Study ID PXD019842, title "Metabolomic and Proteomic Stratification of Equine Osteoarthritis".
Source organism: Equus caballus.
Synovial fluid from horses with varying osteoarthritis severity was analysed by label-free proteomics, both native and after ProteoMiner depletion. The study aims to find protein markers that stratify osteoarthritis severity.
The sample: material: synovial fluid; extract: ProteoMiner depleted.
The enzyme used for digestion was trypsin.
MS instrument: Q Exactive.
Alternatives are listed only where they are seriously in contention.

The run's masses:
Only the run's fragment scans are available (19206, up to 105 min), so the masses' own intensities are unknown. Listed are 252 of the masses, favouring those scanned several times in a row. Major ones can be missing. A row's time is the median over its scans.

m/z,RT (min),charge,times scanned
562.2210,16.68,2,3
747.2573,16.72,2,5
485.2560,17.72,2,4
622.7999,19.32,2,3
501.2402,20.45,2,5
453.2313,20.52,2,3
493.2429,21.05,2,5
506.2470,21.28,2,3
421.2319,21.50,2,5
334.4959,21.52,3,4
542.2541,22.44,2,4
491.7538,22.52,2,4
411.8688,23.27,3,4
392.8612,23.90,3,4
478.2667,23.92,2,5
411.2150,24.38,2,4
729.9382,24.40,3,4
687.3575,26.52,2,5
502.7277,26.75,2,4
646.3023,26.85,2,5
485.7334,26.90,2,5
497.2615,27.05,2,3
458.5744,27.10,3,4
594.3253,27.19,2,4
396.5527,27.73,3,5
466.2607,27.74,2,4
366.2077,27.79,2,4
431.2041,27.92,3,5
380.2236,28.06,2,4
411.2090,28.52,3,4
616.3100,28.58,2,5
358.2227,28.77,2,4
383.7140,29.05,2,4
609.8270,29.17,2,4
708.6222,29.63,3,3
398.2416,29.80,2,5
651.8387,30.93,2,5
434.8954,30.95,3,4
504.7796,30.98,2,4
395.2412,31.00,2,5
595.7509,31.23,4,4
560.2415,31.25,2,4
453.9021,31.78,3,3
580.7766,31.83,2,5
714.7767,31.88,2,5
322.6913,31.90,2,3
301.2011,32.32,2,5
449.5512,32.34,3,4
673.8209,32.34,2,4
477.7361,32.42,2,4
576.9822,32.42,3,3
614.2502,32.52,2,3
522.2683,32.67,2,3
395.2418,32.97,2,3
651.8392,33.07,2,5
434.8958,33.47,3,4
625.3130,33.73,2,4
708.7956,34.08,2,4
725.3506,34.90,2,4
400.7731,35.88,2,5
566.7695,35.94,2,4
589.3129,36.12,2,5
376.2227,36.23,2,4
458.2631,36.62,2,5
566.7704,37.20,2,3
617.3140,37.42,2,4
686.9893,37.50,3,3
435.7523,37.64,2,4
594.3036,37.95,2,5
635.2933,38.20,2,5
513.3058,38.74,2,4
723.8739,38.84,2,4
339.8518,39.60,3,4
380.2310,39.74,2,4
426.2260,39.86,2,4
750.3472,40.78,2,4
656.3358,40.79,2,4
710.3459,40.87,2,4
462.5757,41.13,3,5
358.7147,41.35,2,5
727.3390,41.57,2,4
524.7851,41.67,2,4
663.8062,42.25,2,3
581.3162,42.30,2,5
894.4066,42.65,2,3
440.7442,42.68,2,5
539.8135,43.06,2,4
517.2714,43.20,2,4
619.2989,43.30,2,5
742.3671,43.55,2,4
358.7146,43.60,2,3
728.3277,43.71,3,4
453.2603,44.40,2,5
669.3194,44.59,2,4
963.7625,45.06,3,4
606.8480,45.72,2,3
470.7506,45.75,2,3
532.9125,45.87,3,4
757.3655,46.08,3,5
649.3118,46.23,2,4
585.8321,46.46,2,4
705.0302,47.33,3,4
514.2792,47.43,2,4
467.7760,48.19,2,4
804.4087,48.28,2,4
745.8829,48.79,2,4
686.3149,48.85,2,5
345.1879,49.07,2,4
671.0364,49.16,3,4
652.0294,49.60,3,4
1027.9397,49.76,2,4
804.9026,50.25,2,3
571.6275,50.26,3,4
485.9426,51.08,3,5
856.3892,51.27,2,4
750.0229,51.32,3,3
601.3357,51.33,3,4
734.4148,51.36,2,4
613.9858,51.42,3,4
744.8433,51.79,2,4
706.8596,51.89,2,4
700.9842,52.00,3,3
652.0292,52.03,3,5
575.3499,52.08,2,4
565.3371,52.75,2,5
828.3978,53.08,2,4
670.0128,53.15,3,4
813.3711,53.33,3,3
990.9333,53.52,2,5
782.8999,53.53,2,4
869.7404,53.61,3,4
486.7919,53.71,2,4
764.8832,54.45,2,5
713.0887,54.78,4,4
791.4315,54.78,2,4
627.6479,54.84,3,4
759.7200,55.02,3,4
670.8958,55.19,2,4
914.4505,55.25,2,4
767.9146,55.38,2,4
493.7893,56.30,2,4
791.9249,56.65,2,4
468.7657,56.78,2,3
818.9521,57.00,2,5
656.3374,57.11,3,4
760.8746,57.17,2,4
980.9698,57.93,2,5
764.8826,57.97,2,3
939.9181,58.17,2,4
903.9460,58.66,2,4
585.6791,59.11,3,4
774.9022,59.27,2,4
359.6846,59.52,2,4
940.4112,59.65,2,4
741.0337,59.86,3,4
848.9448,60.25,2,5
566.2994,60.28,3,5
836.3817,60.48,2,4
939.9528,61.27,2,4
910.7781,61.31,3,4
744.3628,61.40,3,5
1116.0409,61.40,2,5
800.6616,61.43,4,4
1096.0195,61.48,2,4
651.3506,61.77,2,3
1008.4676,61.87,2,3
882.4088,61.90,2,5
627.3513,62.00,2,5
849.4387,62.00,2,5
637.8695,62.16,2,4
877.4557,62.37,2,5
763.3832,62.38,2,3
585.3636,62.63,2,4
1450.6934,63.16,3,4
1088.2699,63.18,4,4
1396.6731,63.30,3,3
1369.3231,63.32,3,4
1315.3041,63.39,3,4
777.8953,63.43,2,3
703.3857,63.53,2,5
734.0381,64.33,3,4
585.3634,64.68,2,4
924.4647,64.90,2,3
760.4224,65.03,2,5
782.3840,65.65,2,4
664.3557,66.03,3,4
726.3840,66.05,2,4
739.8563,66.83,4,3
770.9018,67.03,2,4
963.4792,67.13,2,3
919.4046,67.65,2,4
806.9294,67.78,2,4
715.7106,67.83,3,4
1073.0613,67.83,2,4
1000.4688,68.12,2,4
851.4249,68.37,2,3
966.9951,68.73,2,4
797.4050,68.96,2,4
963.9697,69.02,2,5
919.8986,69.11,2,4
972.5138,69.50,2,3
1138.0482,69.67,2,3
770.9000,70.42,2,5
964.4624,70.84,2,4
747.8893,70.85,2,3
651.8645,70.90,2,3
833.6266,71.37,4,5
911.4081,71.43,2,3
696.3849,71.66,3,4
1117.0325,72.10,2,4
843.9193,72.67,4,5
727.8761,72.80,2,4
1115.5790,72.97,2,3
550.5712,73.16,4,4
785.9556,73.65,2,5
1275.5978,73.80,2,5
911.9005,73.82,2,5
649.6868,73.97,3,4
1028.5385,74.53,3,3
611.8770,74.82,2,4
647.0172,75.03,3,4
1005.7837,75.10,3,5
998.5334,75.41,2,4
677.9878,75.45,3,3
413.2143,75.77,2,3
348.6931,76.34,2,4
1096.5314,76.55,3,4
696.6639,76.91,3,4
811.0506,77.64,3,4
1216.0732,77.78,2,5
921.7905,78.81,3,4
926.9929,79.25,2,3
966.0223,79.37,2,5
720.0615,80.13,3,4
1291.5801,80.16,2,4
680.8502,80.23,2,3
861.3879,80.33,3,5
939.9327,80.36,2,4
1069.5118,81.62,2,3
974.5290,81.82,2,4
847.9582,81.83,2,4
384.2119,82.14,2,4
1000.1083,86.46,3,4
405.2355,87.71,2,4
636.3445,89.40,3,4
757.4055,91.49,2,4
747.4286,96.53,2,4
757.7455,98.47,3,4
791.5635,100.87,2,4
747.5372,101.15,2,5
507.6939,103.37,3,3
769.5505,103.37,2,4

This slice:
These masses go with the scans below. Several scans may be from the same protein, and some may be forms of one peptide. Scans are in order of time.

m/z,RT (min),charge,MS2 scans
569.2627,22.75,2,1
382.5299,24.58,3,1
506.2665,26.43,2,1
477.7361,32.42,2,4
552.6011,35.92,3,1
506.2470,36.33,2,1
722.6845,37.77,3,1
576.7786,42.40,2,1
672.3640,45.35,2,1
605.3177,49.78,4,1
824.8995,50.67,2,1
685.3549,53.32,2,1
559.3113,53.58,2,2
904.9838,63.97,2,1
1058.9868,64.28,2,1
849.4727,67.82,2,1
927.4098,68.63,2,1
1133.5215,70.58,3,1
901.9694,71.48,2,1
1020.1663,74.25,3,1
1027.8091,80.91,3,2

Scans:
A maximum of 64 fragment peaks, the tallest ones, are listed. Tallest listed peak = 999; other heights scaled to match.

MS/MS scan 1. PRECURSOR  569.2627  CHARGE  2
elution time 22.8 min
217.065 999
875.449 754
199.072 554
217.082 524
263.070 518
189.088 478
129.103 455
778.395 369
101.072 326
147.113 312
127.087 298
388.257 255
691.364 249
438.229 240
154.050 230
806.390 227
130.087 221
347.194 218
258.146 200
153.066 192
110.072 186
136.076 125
Assignment: M(+15.99)DPSSSELQK (prob. 99%)
Fragment matches: 147.113 -> y1 | 388.257 -> y3 | 691.364 -> y6 | 778.395 -> y7 | 875.449 -> y8 | 438.229 -> y8²⁺ | 263.070 -> b2 | 129.103 -> y1-H2O | 130.087 -> y1-NH3 | 258.146 -> y2-NH3 | 199.072 -> b2-CH4SO | 101.072 -> immonium Q

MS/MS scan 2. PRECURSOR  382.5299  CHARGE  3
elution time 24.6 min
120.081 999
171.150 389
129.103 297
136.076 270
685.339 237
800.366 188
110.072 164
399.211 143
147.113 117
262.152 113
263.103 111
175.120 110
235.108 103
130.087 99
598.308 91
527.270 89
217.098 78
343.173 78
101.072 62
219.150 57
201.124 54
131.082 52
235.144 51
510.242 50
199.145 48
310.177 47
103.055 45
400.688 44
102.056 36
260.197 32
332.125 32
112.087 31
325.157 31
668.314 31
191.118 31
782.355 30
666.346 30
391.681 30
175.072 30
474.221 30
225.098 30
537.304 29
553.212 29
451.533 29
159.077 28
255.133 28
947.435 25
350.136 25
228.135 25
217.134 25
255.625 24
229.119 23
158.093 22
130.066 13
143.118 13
Assignment: VVFDSAQHSR (prob. 99%)
Fragment matches: 175.120 -> y1 | 262.152 -> y2 | 399.211 -> y3 | 527.270 -> y4 | 598.308 -> y5 | 685.339 -> y6 | 343.173 -> y6²⁺ | 800.366 -> y7 | 400.688 -> y7²⁺ | 947.435 -> y8 | 474.221 -> y8²⁺ | 199.145 -> b2 | 158.093 -> y1-NH3 | 510.242 -> y4-NH3 | 255.133 -> y4-H2O²⁺ | 255.625 -> y4-NH3²⁺ | 668.314 -> y6-NH3 | 782.355 -> y7-H2O | 391.681 -> y7-H2O²⁺ | 171.150 -> a2 | 131.082 -> SA-CO internal | 159.077 -> SA internal | 225.098 -> HS internal | 235.108 -> FD-CO internal | 263.103 -> FD internal | 332.125 -> FDS-H2O internal | 350.136 -> FDS internal | 101.072 -> immonium Q | 110.072 -> immonium H | 112.087 -> immonium R-NH3 | 120.081 -> immonium F

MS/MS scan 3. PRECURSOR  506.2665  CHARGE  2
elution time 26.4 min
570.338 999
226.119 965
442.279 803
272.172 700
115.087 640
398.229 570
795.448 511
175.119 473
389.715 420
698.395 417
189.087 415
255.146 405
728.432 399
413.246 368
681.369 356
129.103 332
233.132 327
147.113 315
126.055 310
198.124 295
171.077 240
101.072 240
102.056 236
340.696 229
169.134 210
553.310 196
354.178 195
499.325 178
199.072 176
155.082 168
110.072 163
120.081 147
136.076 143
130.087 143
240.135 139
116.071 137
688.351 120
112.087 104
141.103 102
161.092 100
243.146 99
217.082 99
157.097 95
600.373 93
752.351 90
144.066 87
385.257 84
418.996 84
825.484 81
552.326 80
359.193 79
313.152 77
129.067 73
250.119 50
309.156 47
Assignment: ESPQQGLPR (prob. 99%)
Fragment matches: 175.119 -> y1 | 272.172 -> y2 | 385.257 -> y3 | 442.279 -> y4 | 570.338 -> y5 | 698.395 -> y6 | 795.448 -> y7 | 398.229 -> y7²⁺ | 217.082 -> b2 | 255.146 -> y2-NH3 | 553.310 -> y5-NH3 | 681.369 -> y6-NH3 | 389.715 -> y7-NH3²⁺ | 199.072 -> b2-H2O | 102.056 -> a1 | 189.087 -> a2 | 198.124 -> PQ-CO internal | 226.119 -> PQ internal | 313.152 -> SPQ internal | 354.178 -> PQQ internal | 101.072 -> immonium Q | 112.087 -> immonium R-NH3

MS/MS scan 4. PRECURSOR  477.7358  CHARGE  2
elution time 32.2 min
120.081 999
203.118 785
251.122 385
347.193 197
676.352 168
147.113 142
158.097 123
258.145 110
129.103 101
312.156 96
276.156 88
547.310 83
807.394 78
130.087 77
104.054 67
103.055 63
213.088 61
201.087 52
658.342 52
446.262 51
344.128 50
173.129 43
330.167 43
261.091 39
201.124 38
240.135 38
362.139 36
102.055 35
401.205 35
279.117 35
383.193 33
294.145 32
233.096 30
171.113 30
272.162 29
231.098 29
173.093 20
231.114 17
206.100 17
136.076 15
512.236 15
Assignment: FMETVAEK (prob. 99%)
Fragment matches: 147.113 -> y1 | 276.156 -> y2 | 347.193 -> y3 | 446.262 -> y4 | 547.310 -> y5 | 676.352 -> y6 | 807.394 -> y7 | 279.117 -> b2 | 129.103 -> y1-H2O | 130.087 -> y1-NH3 | 258.145 -> y2-H2O | 330.167 -> y3-NH3 | 658.342 -> y6-H2O | 251.122 -> a2 | 171.113 -> VA internal | 173.093 -> AE-CO internal | 173.129 -> TV-CO internal | 201.087 -> AE internal | 201.124 -> TV internal | 213.088 -> ET-H2O internal | 231.098 -> ET internal | 233.096 -> ME-CO internal | 261.091 -> ME internal | 272.162 -> TVA internal | 344.128 -> MET-H2O internal | 362.139 -> MET internal | 401.205 -> ETVA internal | 102.055 -> immonium E | 104.054 -> immonium M | 120.081 -> immonium F

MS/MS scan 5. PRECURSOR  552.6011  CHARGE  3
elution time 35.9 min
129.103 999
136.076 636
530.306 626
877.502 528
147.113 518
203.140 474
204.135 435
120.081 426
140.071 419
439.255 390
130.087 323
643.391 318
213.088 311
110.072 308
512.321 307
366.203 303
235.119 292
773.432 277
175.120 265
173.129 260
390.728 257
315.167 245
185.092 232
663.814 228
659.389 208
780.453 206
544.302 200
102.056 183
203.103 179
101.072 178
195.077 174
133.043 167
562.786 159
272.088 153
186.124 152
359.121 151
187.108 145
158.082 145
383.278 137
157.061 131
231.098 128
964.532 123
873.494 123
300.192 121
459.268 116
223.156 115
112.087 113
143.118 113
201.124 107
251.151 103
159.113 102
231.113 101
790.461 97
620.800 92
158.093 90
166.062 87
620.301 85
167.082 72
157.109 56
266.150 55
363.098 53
Assignment: ETVSDC(+57.02)SPHIANIGR (prob. 99%)
Fragment matches: 175.120 -> y1 | 459.268 -> y4 | 530.306 -> y5 | 643.391 -> y6 | 780.453 -> y7 | 390.728 -> y7²⁺ | 877.502 -> y8 | 439.255 -> y8²⁺ | 964.532 -> y9 | 562.786 -> y10²⁺ | 620.301 -> y11²⁺ | 663.814 -> y12²⁺ | 231.098 -> b2 | 157.109 -> y1-H2O | 158.093 -> y1-NH3 | 213.088 -> b2-H2O | 102.056 -> a1 | 203.103 -> a2 | 363.098 -> SDC(+57.02) internal | 110.072 -> immonium H | 112.087 -> immonium R-NH3 | 133.043 -> immonium C(cam) | 620.800 -> y11²⁺ isotope

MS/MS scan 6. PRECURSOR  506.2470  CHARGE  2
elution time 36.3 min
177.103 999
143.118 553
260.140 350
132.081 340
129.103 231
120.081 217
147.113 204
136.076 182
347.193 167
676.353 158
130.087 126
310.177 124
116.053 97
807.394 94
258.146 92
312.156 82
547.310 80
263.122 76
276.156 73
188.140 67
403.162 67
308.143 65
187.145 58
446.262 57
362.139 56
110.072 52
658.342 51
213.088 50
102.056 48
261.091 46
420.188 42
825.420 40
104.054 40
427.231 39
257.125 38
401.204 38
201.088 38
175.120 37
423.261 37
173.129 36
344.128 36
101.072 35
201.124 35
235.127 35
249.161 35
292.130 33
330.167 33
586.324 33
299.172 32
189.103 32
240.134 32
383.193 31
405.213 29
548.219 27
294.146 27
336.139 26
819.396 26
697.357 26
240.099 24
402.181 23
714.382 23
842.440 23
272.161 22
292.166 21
Relative to scan 4, the neutral mass is about 57.02 Da heavier. The peaks in common include that scan's y1, y2, y3, y4, y5, y6 and y7. Shifted by that mass: that scan's b2 to 336.139.
Assignment: (+57.02)-FMETVAEK (prob. 90%)
Fragment matches: 147.113 -> y1 | 276.156 -> y2 | 347.193 -> y3 | 446.262 -> y4 | 547.310 -> y5 | 676.353 -> y6 | 807.394 -> y7 | 336.139 -> b2 | 129.103 -> y1-H2O | 130.087 -> y1-NH3 | 258.146 -> y2-H2O | 330.167 -> y3-NH3 | 658.342 -> y6-H2O | 548.219 -> b4-H2O | 177.103 -> a1 | 308.143 -> a2 | 173.129 -> TV-CO internal | 201.088 -> AE internal | 201.124 -> TV internal | 261.091 -> ME internal | 272.161 -> TVA internal | 344.128 -> MET-H2O internal | 362.139 -> MET internal | 401.204 -> ETVA internal | 102.056 -> immonium E | 104.054 -> immonium M | 120.081 -> immonium F

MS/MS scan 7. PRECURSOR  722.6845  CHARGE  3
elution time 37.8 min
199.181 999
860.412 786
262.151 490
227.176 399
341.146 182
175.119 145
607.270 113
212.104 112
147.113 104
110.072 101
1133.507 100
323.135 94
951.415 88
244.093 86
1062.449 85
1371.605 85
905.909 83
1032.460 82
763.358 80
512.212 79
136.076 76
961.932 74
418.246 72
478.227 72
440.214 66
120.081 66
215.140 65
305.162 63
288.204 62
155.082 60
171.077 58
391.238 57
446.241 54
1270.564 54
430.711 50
Assignment: IIEPNEVTHTGDPGVETDSR (prob. 99%)
Fragment matches: 175.119 -> y1 | 262.151 -> y2 | 478.227 -> y4 | 607.270 -> y5 | 763.358 -> y7 | 860.412 -> y8 | 430.711 -> y8²⁺ | 1032.460 -> y10 | 1133.507 -> y11 | 1270.564 -> y12 | 1371.605 -> y13 | 905.909 -> y17²⁺ | 227.176 -> b2 | 961.932 -> y18-NH3²⁺ | 199.181 -> a2 | 155.082 -> PG internal | 212.104 -> PN internal | 244.093 -> NE internal | 323.135 -> EPN-H2O internal | 341.146 -> EPN internal | 440.214 -> PNEV internal | 110.072 -> immonium H

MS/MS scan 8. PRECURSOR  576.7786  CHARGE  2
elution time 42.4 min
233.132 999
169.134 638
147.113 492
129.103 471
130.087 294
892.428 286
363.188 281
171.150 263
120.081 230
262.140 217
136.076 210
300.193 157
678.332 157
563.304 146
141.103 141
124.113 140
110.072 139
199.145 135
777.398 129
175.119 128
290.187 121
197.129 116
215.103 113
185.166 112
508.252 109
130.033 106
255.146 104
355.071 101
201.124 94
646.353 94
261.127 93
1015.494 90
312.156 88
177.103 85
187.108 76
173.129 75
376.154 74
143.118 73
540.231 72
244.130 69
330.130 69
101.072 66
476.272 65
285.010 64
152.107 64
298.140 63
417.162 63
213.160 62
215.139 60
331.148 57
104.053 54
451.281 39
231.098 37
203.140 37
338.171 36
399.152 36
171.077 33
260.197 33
Assignment: M(+15.99)IDVDSLTDK (prob. 99%)
Fragment matches: 147.113 -> y1 | 262.140 -> y2 | 363.188 -> y3 | 476.272 -> y4 | 563.304 -> y5 | 678.332 -> y6 | 777.398 -> y7 | 892.428 -> y8 | 261.127 -> b2 | 376.154 -> b3 | 129.103 -> y1-H2O | 130.087 -> y1-NH3 | 244.130 -> y2-H2O | 197.129 -> b2-CH4SO | 312.156 -> b3-CH4SO | 233.132 -> a2 | 330.130 -> DVD internal | 417.162 -> DVDS internal | 104.053 -> immonium M

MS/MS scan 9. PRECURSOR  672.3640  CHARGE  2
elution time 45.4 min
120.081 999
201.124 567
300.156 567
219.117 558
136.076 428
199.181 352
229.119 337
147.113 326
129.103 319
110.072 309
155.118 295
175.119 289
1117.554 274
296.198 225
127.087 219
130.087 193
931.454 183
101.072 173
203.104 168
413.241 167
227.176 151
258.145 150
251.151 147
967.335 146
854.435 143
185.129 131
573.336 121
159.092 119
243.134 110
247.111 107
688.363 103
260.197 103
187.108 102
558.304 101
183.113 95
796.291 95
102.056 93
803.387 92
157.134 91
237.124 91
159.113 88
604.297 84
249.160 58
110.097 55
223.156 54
Assignment: ILSVQDDTSPLR (prob. 99%)
Fragment matches: 175.119 -> y1 | 573.336 -> y5 | 688.363 -> y6 | 803.387 -> y7 | 931.454 -> y8 | 1117.554 -> y10 | 227.176 -> b2 | 296.198 -> b3-H2O | 854.435 -> b8-H2O | 199.181 -> a2 | 101.072 -> immonium Q

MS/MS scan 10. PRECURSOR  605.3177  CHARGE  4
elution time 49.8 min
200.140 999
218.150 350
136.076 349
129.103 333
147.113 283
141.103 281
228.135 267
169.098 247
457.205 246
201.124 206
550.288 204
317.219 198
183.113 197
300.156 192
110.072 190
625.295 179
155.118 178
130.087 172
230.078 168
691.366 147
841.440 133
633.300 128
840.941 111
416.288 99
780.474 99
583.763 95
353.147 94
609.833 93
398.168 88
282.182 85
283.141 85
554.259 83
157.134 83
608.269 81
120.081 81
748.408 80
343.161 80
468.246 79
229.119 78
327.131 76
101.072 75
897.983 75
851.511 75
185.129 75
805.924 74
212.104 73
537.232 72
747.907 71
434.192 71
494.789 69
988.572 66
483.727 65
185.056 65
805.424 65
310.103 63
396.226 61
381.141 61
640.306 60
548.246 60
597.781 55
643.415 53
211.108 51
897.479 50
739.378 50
Assignment: NIDNPAIADIYTEHAHQVVVAK (prob. 99%)
Fragment matches: 147.113 -> y1 | 218.150 -> y2 | 317.219 -> y3 | 416.288 -> y4 | 643.415 -> y6 | 780.474 -> y7 | 851.511 -> y8 | 988.572 -> y9 | 494.789 -> y9²⁺ | 609.833 -> y11²⁺ | 691.366 -> y12²⁺ | 747.907 -> y13²⁺ | 805.424 -> y14²⁺ | 840.941 -> y15²⁺ | 897.479 -> y16²⁺ | 228.135 -> b2 | 343.161 -> b3 | 457.205 -> b4 | 554.259 -> b5 | 625.295 -> b6 | 129.103 -> y1-H2O | 130.087 -> y1-NH3 | 201.124 -> y2-NH3 | 211.108 -> b2-NH3 | 537.232 -> b5-NH3 | 608.269 -> b6-NH3 | 200.140 -> a2 | 141.103 -> PA-CO internal | 157.134 -> AI-CO internal | 169.098 -> PA internal | 185.129 -> AI internal | 212.104 -> NP internal | 229.119 -> ID internal | 230.078 -> DN internal | 282.182 -> PAI internal | 283.141 -> NPA internal | 300.156 -> IAD internal | 327.131 -> DNP internal | 396.226 -> NPAI internal | 398.168 -> DNPA internal | 468.246 -> PAIAD internal | 101.072 -> immonium Q | 110.072 -> immonium H | 136.076 -> immonium Y | 748.408 -> y13²⁺ isotope | 805.924 -> y14²⁺ isotope | 841.440 -> y15²⁺ isotope | 897.983 -> y16²⁺ isotope

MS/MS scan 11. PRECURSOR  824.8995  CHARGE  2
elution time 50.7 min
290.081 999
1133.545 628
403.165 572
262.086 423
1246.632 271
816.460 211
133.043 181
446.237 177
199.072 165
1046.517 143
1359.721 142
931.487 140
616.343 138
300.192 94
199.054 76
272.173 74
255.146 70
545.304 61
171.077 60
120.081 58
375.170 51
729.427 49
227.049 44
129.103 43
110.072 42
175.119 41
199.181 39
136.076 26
Assignment: C(+57.02)ELLSDDSLAVSSPR (prob. 99%)
Fragment matches: 175.119 -> y1 | 272.173 -> y2 | 446.237 -> y4 | 545.304 -> y5 | 616.343 -> y6 | 729.427 -> y7 | 816.460 -> y8 | 931.487 -> y9 | 1046.517 -> y10 | 1133.545 -> y11 | 1246.632 -> y12 | 1359.721 -> y13 | 290.081 -> b2 | 403.165 -> b3 | 255.146 -> y2-NH3 | 133.043 -> a1 | 262.086 -> a2 | 375.170 -> a3

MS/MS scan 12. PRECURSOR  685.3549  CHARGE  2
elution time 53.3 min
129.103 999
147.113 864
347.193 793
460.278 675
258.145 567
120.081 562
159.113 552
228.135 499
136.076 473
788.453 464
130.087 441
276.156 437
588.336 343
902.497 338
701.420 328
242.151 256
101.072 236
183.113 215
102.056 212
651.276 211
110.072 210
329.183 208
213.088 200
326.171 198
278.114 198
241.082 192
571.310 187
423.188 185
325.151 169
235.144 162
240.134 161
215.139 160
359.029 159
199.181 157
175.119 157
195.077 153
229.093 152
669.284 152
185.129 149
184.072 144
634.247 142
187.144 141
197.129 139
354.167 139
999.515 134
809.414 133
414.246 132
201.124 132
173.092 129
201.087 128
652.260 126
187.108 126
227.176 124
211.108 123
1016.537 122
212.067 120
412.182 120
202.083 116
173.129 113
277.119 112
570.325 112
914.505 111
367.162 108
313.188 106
Assignment: (-17.03)-QELNNSLQLAEK (prob. 99%)
Fragment matches: 147.113 -> y1 | 276.156 -> y2 | 347.193 -> y3 | 460.278 -> y4 | 588.336 -> y5 | 701.420 -> y6 | 788.453 -> y7 | 902.497 -> y8 | 1016.537 -> y9 | 241.082 -> b2 | 354.167 -> b3 | 669.284 -> b6 | 129.103 -> y1-H2O | 130.087 -> y1-NH3 | 258.145 -> y2-H2O | 329.183 -> y3-H2O | 570.325 -> y5-H2O | 571.310 -> y5-NH3 | 999.515 -> y9-NH3 | 651.276 -> b6-H2O | 652.260 -> b6-NH3 | 213.088 -> a2 | 326.171 -> a3 | 173.092 -> AE-CO internal | 173.129 -> SL-CO internal | 183.113 -> SL-H2O internal | 184.072 -> NS-H2O internal | 185.129 -> LA internal | 201.087 -> AE internal | 201.124 -> SL internal | 202.083 -> NS internal | 228.135 -> LN internal | 229.093 -> NN internal | 242.151 -> LQ internal | 313.188 -> QLA internal | 101.072 -> immonium Q | 102.056 -> immonium E

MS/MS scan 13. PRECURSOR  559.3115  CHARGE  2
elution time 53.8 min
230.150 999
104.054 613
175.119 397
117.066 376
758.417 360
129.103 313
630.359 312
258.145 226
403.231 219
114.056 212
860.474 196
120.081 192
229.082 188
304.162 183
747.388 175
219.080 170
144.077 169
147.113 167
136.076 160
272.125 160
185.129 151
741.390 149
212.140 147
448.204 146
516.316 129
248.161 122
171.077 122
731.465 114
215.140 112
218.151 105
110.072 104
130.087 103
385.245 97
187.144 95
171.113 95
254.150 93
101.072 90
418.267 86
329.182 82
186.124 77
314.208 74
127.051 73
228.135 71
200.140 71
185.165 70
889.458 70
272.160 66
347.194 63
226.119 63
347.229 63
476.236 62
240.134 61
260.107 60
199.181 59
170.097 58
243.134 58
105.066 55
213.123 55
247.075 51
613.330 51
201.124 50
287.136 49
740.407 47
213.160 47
Assignment: (+57.02)-SLLGTLEEAK (prob. 70%)
Fragment matches: 147.113 -> y1 | 218.151 -> y2 | 347.194 -> y3 | 476.236 -> y4 | 747.388 -> y7 | 860.474 -> y8 | 258.145 -> b2 | 129.103 -> y1-H2O | 130.087 -> y1-NH3 | 200.140 -> y2-H2O | 201.124 -> y2-NH3 | 329.182 -> y3-H2O | 240.134 -> b2-H2O | 117.066 -> a1 | 230.150 -> a2 | 254.150 -> LGT-H2O internal | 272.160 -> LGT internal | 385.245 -> LLGT internal

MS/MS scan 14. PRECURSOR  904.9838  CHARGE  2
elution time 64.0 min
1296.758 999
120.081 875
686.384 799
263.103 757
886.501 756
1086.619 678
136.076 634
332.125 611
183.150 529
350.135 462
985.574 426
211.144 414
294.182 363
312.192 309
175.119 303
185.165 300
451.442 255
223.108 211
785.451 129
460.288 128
Assignment: FDSYPITVTVPEVVSR (prob. 99%)
Fragment matches: 175.119 -> y1 | 460.288 -> y4 | 686.384 -> y6 | 785.451 -> y7 | 886.501 -> y8 | 985.574 -> y9 | 1086.619 -> y10 | 1296.758 -> y12 | 263.103 -> b2 | 350.135 -> b3 | 332.125 -> b3-H2O | 183.150 -> PI-CO internal | 211.144 -> PI internal | 294.182 -> PIT-H2O internal | 312.192 -> PIT internal | 120.081 -> immonium F | 136.076 -> immonium Y

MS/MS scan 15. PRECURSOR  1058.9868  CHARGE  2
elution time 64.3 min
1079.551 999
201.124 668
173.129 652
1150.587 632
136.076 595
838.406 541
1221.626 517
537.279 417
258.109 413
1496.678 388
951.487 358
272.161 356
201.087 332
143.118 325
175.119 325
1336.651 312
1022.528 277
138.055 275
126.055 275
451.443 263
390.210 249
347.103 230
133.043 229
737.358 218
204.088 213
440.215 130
Assignment: SLAEGYC(+57.02)DAAGALTAEFSQR (prob. 99%)
Fragment matches: 175.119 -> y1 | 390.210 -> y3 | 537.279 -> y4 | 737.358 -> y6 | 838.406 -> y7 | 951.487 -> y8 | 1022.528 -> y9 | 1079.551 -> y10 | 1150.587 -> y11 | 1221.626 -> y12 | 1336.651 -> y13 | 1496.678 -> y14 | 201.124 -> b2 | 272.161 -> b3 | 440.215 -> b5-H2O | 173.129 -> a2 | 201.087 -> AE internal | 258.109 -> AEG internal | 347.103 -> C(+57.02)DA internal | 133.043 -> immonium C(cam) | 136.076 -> immonium Y

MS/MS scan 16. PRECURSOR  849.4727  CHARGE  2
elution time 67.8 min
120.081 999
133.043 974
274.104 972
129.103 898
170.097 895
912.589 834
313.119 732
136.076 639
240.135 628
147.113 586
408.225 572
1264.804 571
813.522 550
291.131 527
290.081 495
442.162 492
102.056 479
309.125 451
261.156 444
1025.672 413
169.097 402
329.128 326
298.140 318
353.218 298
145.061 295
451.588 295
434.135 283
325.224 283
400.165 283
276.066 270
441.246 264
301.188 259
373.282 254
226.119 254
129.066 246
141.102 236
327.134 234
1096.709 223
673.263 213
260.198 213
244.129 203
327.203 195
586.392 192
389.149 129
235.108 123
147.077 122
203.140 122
Assignment: SGEC(+57.02)PAAIVGGINVLLK (prob. 99%)
Fragment matches: 147.113 -> y1 | 260.198 -> y2 | 373.282 -> y3 | 586.392 -> y5 | 813.522 -> y8 | 912.589 -> y9 | 1025.672 -> y10 | 1096.709 -> y11 | 1264.804 -> y13 | 145.061 -> b2 | 274.104 -> b3 | 434.135 -> b4 | 673.263 -> b7 | 129.103 -> y1-H2O | 240.135 -> PAA internal | 327.203 -> INV internal | 329.128 -> C(+57.02)PA internal | 353.218 -> PAAI internal | 400.165 -> C(+57.02)PAA internal | 102.056 -> immonium E | 133.043 -> immonium C(cam)

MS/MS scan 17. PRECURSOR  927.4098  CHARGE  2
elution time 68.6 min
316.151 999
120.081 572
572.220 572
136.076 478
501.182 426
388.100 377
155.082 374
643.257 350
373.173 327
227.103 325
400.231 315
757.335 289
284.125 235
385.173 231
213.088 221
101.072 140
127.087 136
Assignment: SDLFQDDLYPDTAGPEA (prob. 60%)
Fragment matches: 373.173 -> y4 | 757.335 -> y8 | 316.151 -> b3 | 127.087 -> GP-CO internal | 155.082 -> GP internal | 213.088 -> PD internal | 227.103 -> PE internal | 284.125 -> GPE internal | 385.173 -> PDTA internal | 101.072 -> immonium Q | 120.081 -> immonium F | 136.076 -> immonium Y

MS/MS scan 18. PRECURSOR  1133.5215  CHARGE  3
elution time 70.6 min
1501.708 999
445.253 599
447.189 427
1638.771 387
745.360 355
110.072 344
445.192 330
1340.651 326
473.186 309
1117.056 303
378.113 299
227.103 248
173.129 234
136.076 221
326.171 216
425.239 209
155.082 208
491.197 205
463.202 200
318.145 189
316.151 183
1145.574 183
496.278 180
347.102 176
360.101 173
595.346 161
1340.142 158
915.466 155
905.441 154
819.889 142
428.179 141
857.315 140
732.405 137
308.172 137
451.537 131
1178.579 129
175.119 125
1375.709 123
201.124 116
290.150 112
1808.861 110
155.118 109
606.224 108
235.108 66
Assignment: C(+39.99)FSIDNPGYEPEVVAVHPSGDMVAVGGADGNVR (prob. 40%)
Fragment matches: 175.119 -> y1 | 445.253 -> y4 | 745.360 -> y8 | 915.466 -> y10 | 1145.574 -> y12 | 1501.708 -> y16 | 1638.771 -> y17 | 819.889 -> y17²⁺ | 1808.861 -> y19 | 1117.056 -> y23²⁺ | 1340.142 -> y27²⁺ | 378.113 -> b3 | 491.197 -> b4 | 606.224 -> b5 | 360.101 -> b3-H2O | 473.186 -> b4-H2O | 857.315 -> b8-NH3 | 463.202 -> a4 | 155.082 -> PG internal | 173.129 -> SI-CO internal | 201.124 -> SI internal | 227.103 -> EP internal | 235.108 -> FS internal | 308.172 -> AVH internal | 316.151 -> SID internal | 318.145 -> PGY internal | 326.171 -> PEV internal | 425.239 -> PEVV internal | 447.189 -> PGYE internal | 496.278 -> PEVVA internal | 595.346 -> PEVVAV internal | 110.072 -> immonium H | 136.076 -> immonium Y | 1340.651 -> y27²⁺ isotope

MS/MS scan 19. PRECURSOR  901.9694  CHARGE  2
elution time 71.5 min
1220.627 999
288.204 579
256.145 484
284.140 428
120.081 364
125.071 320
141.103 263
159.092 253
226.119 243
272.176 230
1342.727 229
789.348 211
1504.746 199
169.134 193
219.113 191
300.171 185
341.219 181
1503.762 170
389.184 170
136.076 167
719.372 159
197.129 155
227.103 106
Assignment: LWPWPQYIQTSDLR (prob. 90%)
Fragment matches: 288.204 -> y2 | 719.372 -> y6 | 1220.627 -> y10 | 1503.762 -> y12 | 300.171 -> b2 | 272.176 -> a2 | 226.119 -> PQ internal | 256.145 -> WP-CO internal | 284.140 -> WP internal | 389.184 -> PQY internal | 136.076 -> immonium Y | 159.092 -> immonium W

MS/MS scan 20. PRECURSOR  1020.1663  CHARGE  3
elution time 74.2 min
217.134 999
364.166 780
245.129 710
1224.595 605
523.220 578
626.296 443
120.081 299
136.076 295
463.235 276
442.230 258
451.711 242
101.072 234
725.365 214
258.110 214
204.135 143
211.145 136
Assignment: ALQELDSSNGALLPFYDPDTSVVYVC(+57.02)GK (prob. 90%)
Fragment matches: 204.135 -> y2 | 364.166 -> y3 | 463.235 -> y4 | 626.296 -> y5 | 725.365 -> y6 | 1224.595 -> y11 | 442.230 -> b4 | 211.145 -> LP internal | 217.134 -> PF-CO internal | 245.129 -> PF internal | 258.110 -> QE internal | 523.220 -> PFYD internal | 101.072 -> immonium Q | 120.081 -> immonium F | 136.076 -> immonium Y

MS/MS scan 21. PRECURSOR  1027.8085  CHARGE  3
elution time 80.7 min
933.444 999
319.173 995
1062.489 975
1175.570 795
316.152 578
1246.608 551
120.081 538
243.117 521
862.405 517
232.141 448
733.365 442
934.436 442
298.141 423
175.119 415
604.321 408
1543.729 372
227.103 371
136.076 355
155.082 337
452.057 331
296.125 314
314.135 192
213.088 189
Assignment: SDLFQDDLYPDTAGPEAALEAEEWVSGR (prob. 90%)
Fragment matches: 175.119 -> y1 | 232.141 -> y2 | 319.173 -> y3 | 604.321 -> y5 | 733.365 -> y6 | 862.405 -> y7 | 933.444 -> y8 | 1062.489 -> y9 | 1175.570 -> y10 | 1246.608 -> y11 | 1543.729 -> y14 | 316.152 -> b3 | 298.141 -> b3-H2O | 155.082 -> GP internal | 213.088 -> PD internal | 227.103 -> PE internal | 296.125 -> PDT-H2O internal | 314.135 -> PDT internal | 120.081 -> immonium F | 136.076 -> immonium Y

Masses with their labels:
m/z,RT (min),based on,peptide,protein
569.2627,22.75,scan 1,M(+15.99)DPSSSELQK,FASN
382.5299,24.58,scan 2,VVFDSAQHSR,APEH
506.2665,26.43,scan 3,ESPQQGLPR,FASN
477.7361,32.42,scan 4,FMETVAEK,CLU
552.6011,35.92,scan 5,ETVSDC(+57.02)SPHIANIGR,CAPZB
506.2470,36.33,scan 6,(+57.02)-FMETVAEK,CLU
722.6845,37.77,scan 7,IIEPNEVTHTGDPGVETDSR,XPNPEP1
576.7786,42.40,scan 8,M(+15.99)IDVDSLTDK,XPNPEP1
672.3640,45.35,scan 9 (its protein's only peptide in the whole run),ILSVQDDTSPLR,LPXN (rests on one peptide)
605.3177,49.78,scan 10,NIDNPAIADIYTEHAHQVVVAK,WDR1
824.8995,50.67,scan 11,C(+57.02)ELLSDDSLAVSSPR,APEH
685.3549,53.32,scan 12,(-17.03)-QELNNSLQLAEK,CLU
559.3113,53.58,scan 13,(+57.02)-SLLGTLEEAK (uncertain),"CLU, if the peptide is right"
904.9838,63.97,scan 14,FDSYPITVTVPEVVSR,CLU
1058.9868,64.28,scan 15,SLAEGYC(+57.02)DAAGALTAEFSQR,LANCL1
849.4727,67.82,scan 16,SGEC(+57.02)PAAIVGGINVLLK,FASN
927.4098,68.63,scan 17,SDLFQDDLYPDTAGPEA (uncertain),"CORO1B, if the peptide is right"
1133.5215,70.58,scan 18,C(+39.99)FSIDNPGYEPEVVAVHPSGDMVAVGGADGNVR (only a guess),"WDR1, if the peptide is right"
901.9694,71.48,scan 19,LWPWPQYIQTSDLR,HEXA
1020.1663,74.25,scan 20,ALQELDSSNGALLPFYDPDTSVVYVC(+57.02)GK,CORO1B
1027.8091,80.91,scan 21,SDLFQDDLYPDTAGPEAALEAEEWVSGR,CORO1B

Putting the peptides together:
- Scans 1, 3 and 16: 3 peptides of Fatty acid synthase (FASN, F7DDN1). These scans cover residues 255-271, 1254-1262 and 1568-1577 of its 2594 residues.
- Scans 2 and 11: 2 peptides of Acylamino-acid-releasing enzyme (APEH, A0A9L0T0T0). These scans cover residues 317-331 and 401-410 of its 757 residues.
- Scans 4, 6, 12 and 14: 3 peptides of Clusterin (CLU, Q29482). These scans cover residues 325-336, 410-425 and 430-437 of its 449 residues. Scan 13 may belong here too.
- Scans 7 and 8: 2 peptides of Xaa-Pro aminopeptidase 1 (XPNPEP1, F6VSD4). These scans cover residues 24-43 and 612-621 of its 664 residues.
- Scans 20 and 21: 2 peptides of Coronin (CORO1B, F7CVF5). These scans cover residues 239-266 and 335-362 of its 468 residues. Scan 17 may belong here too.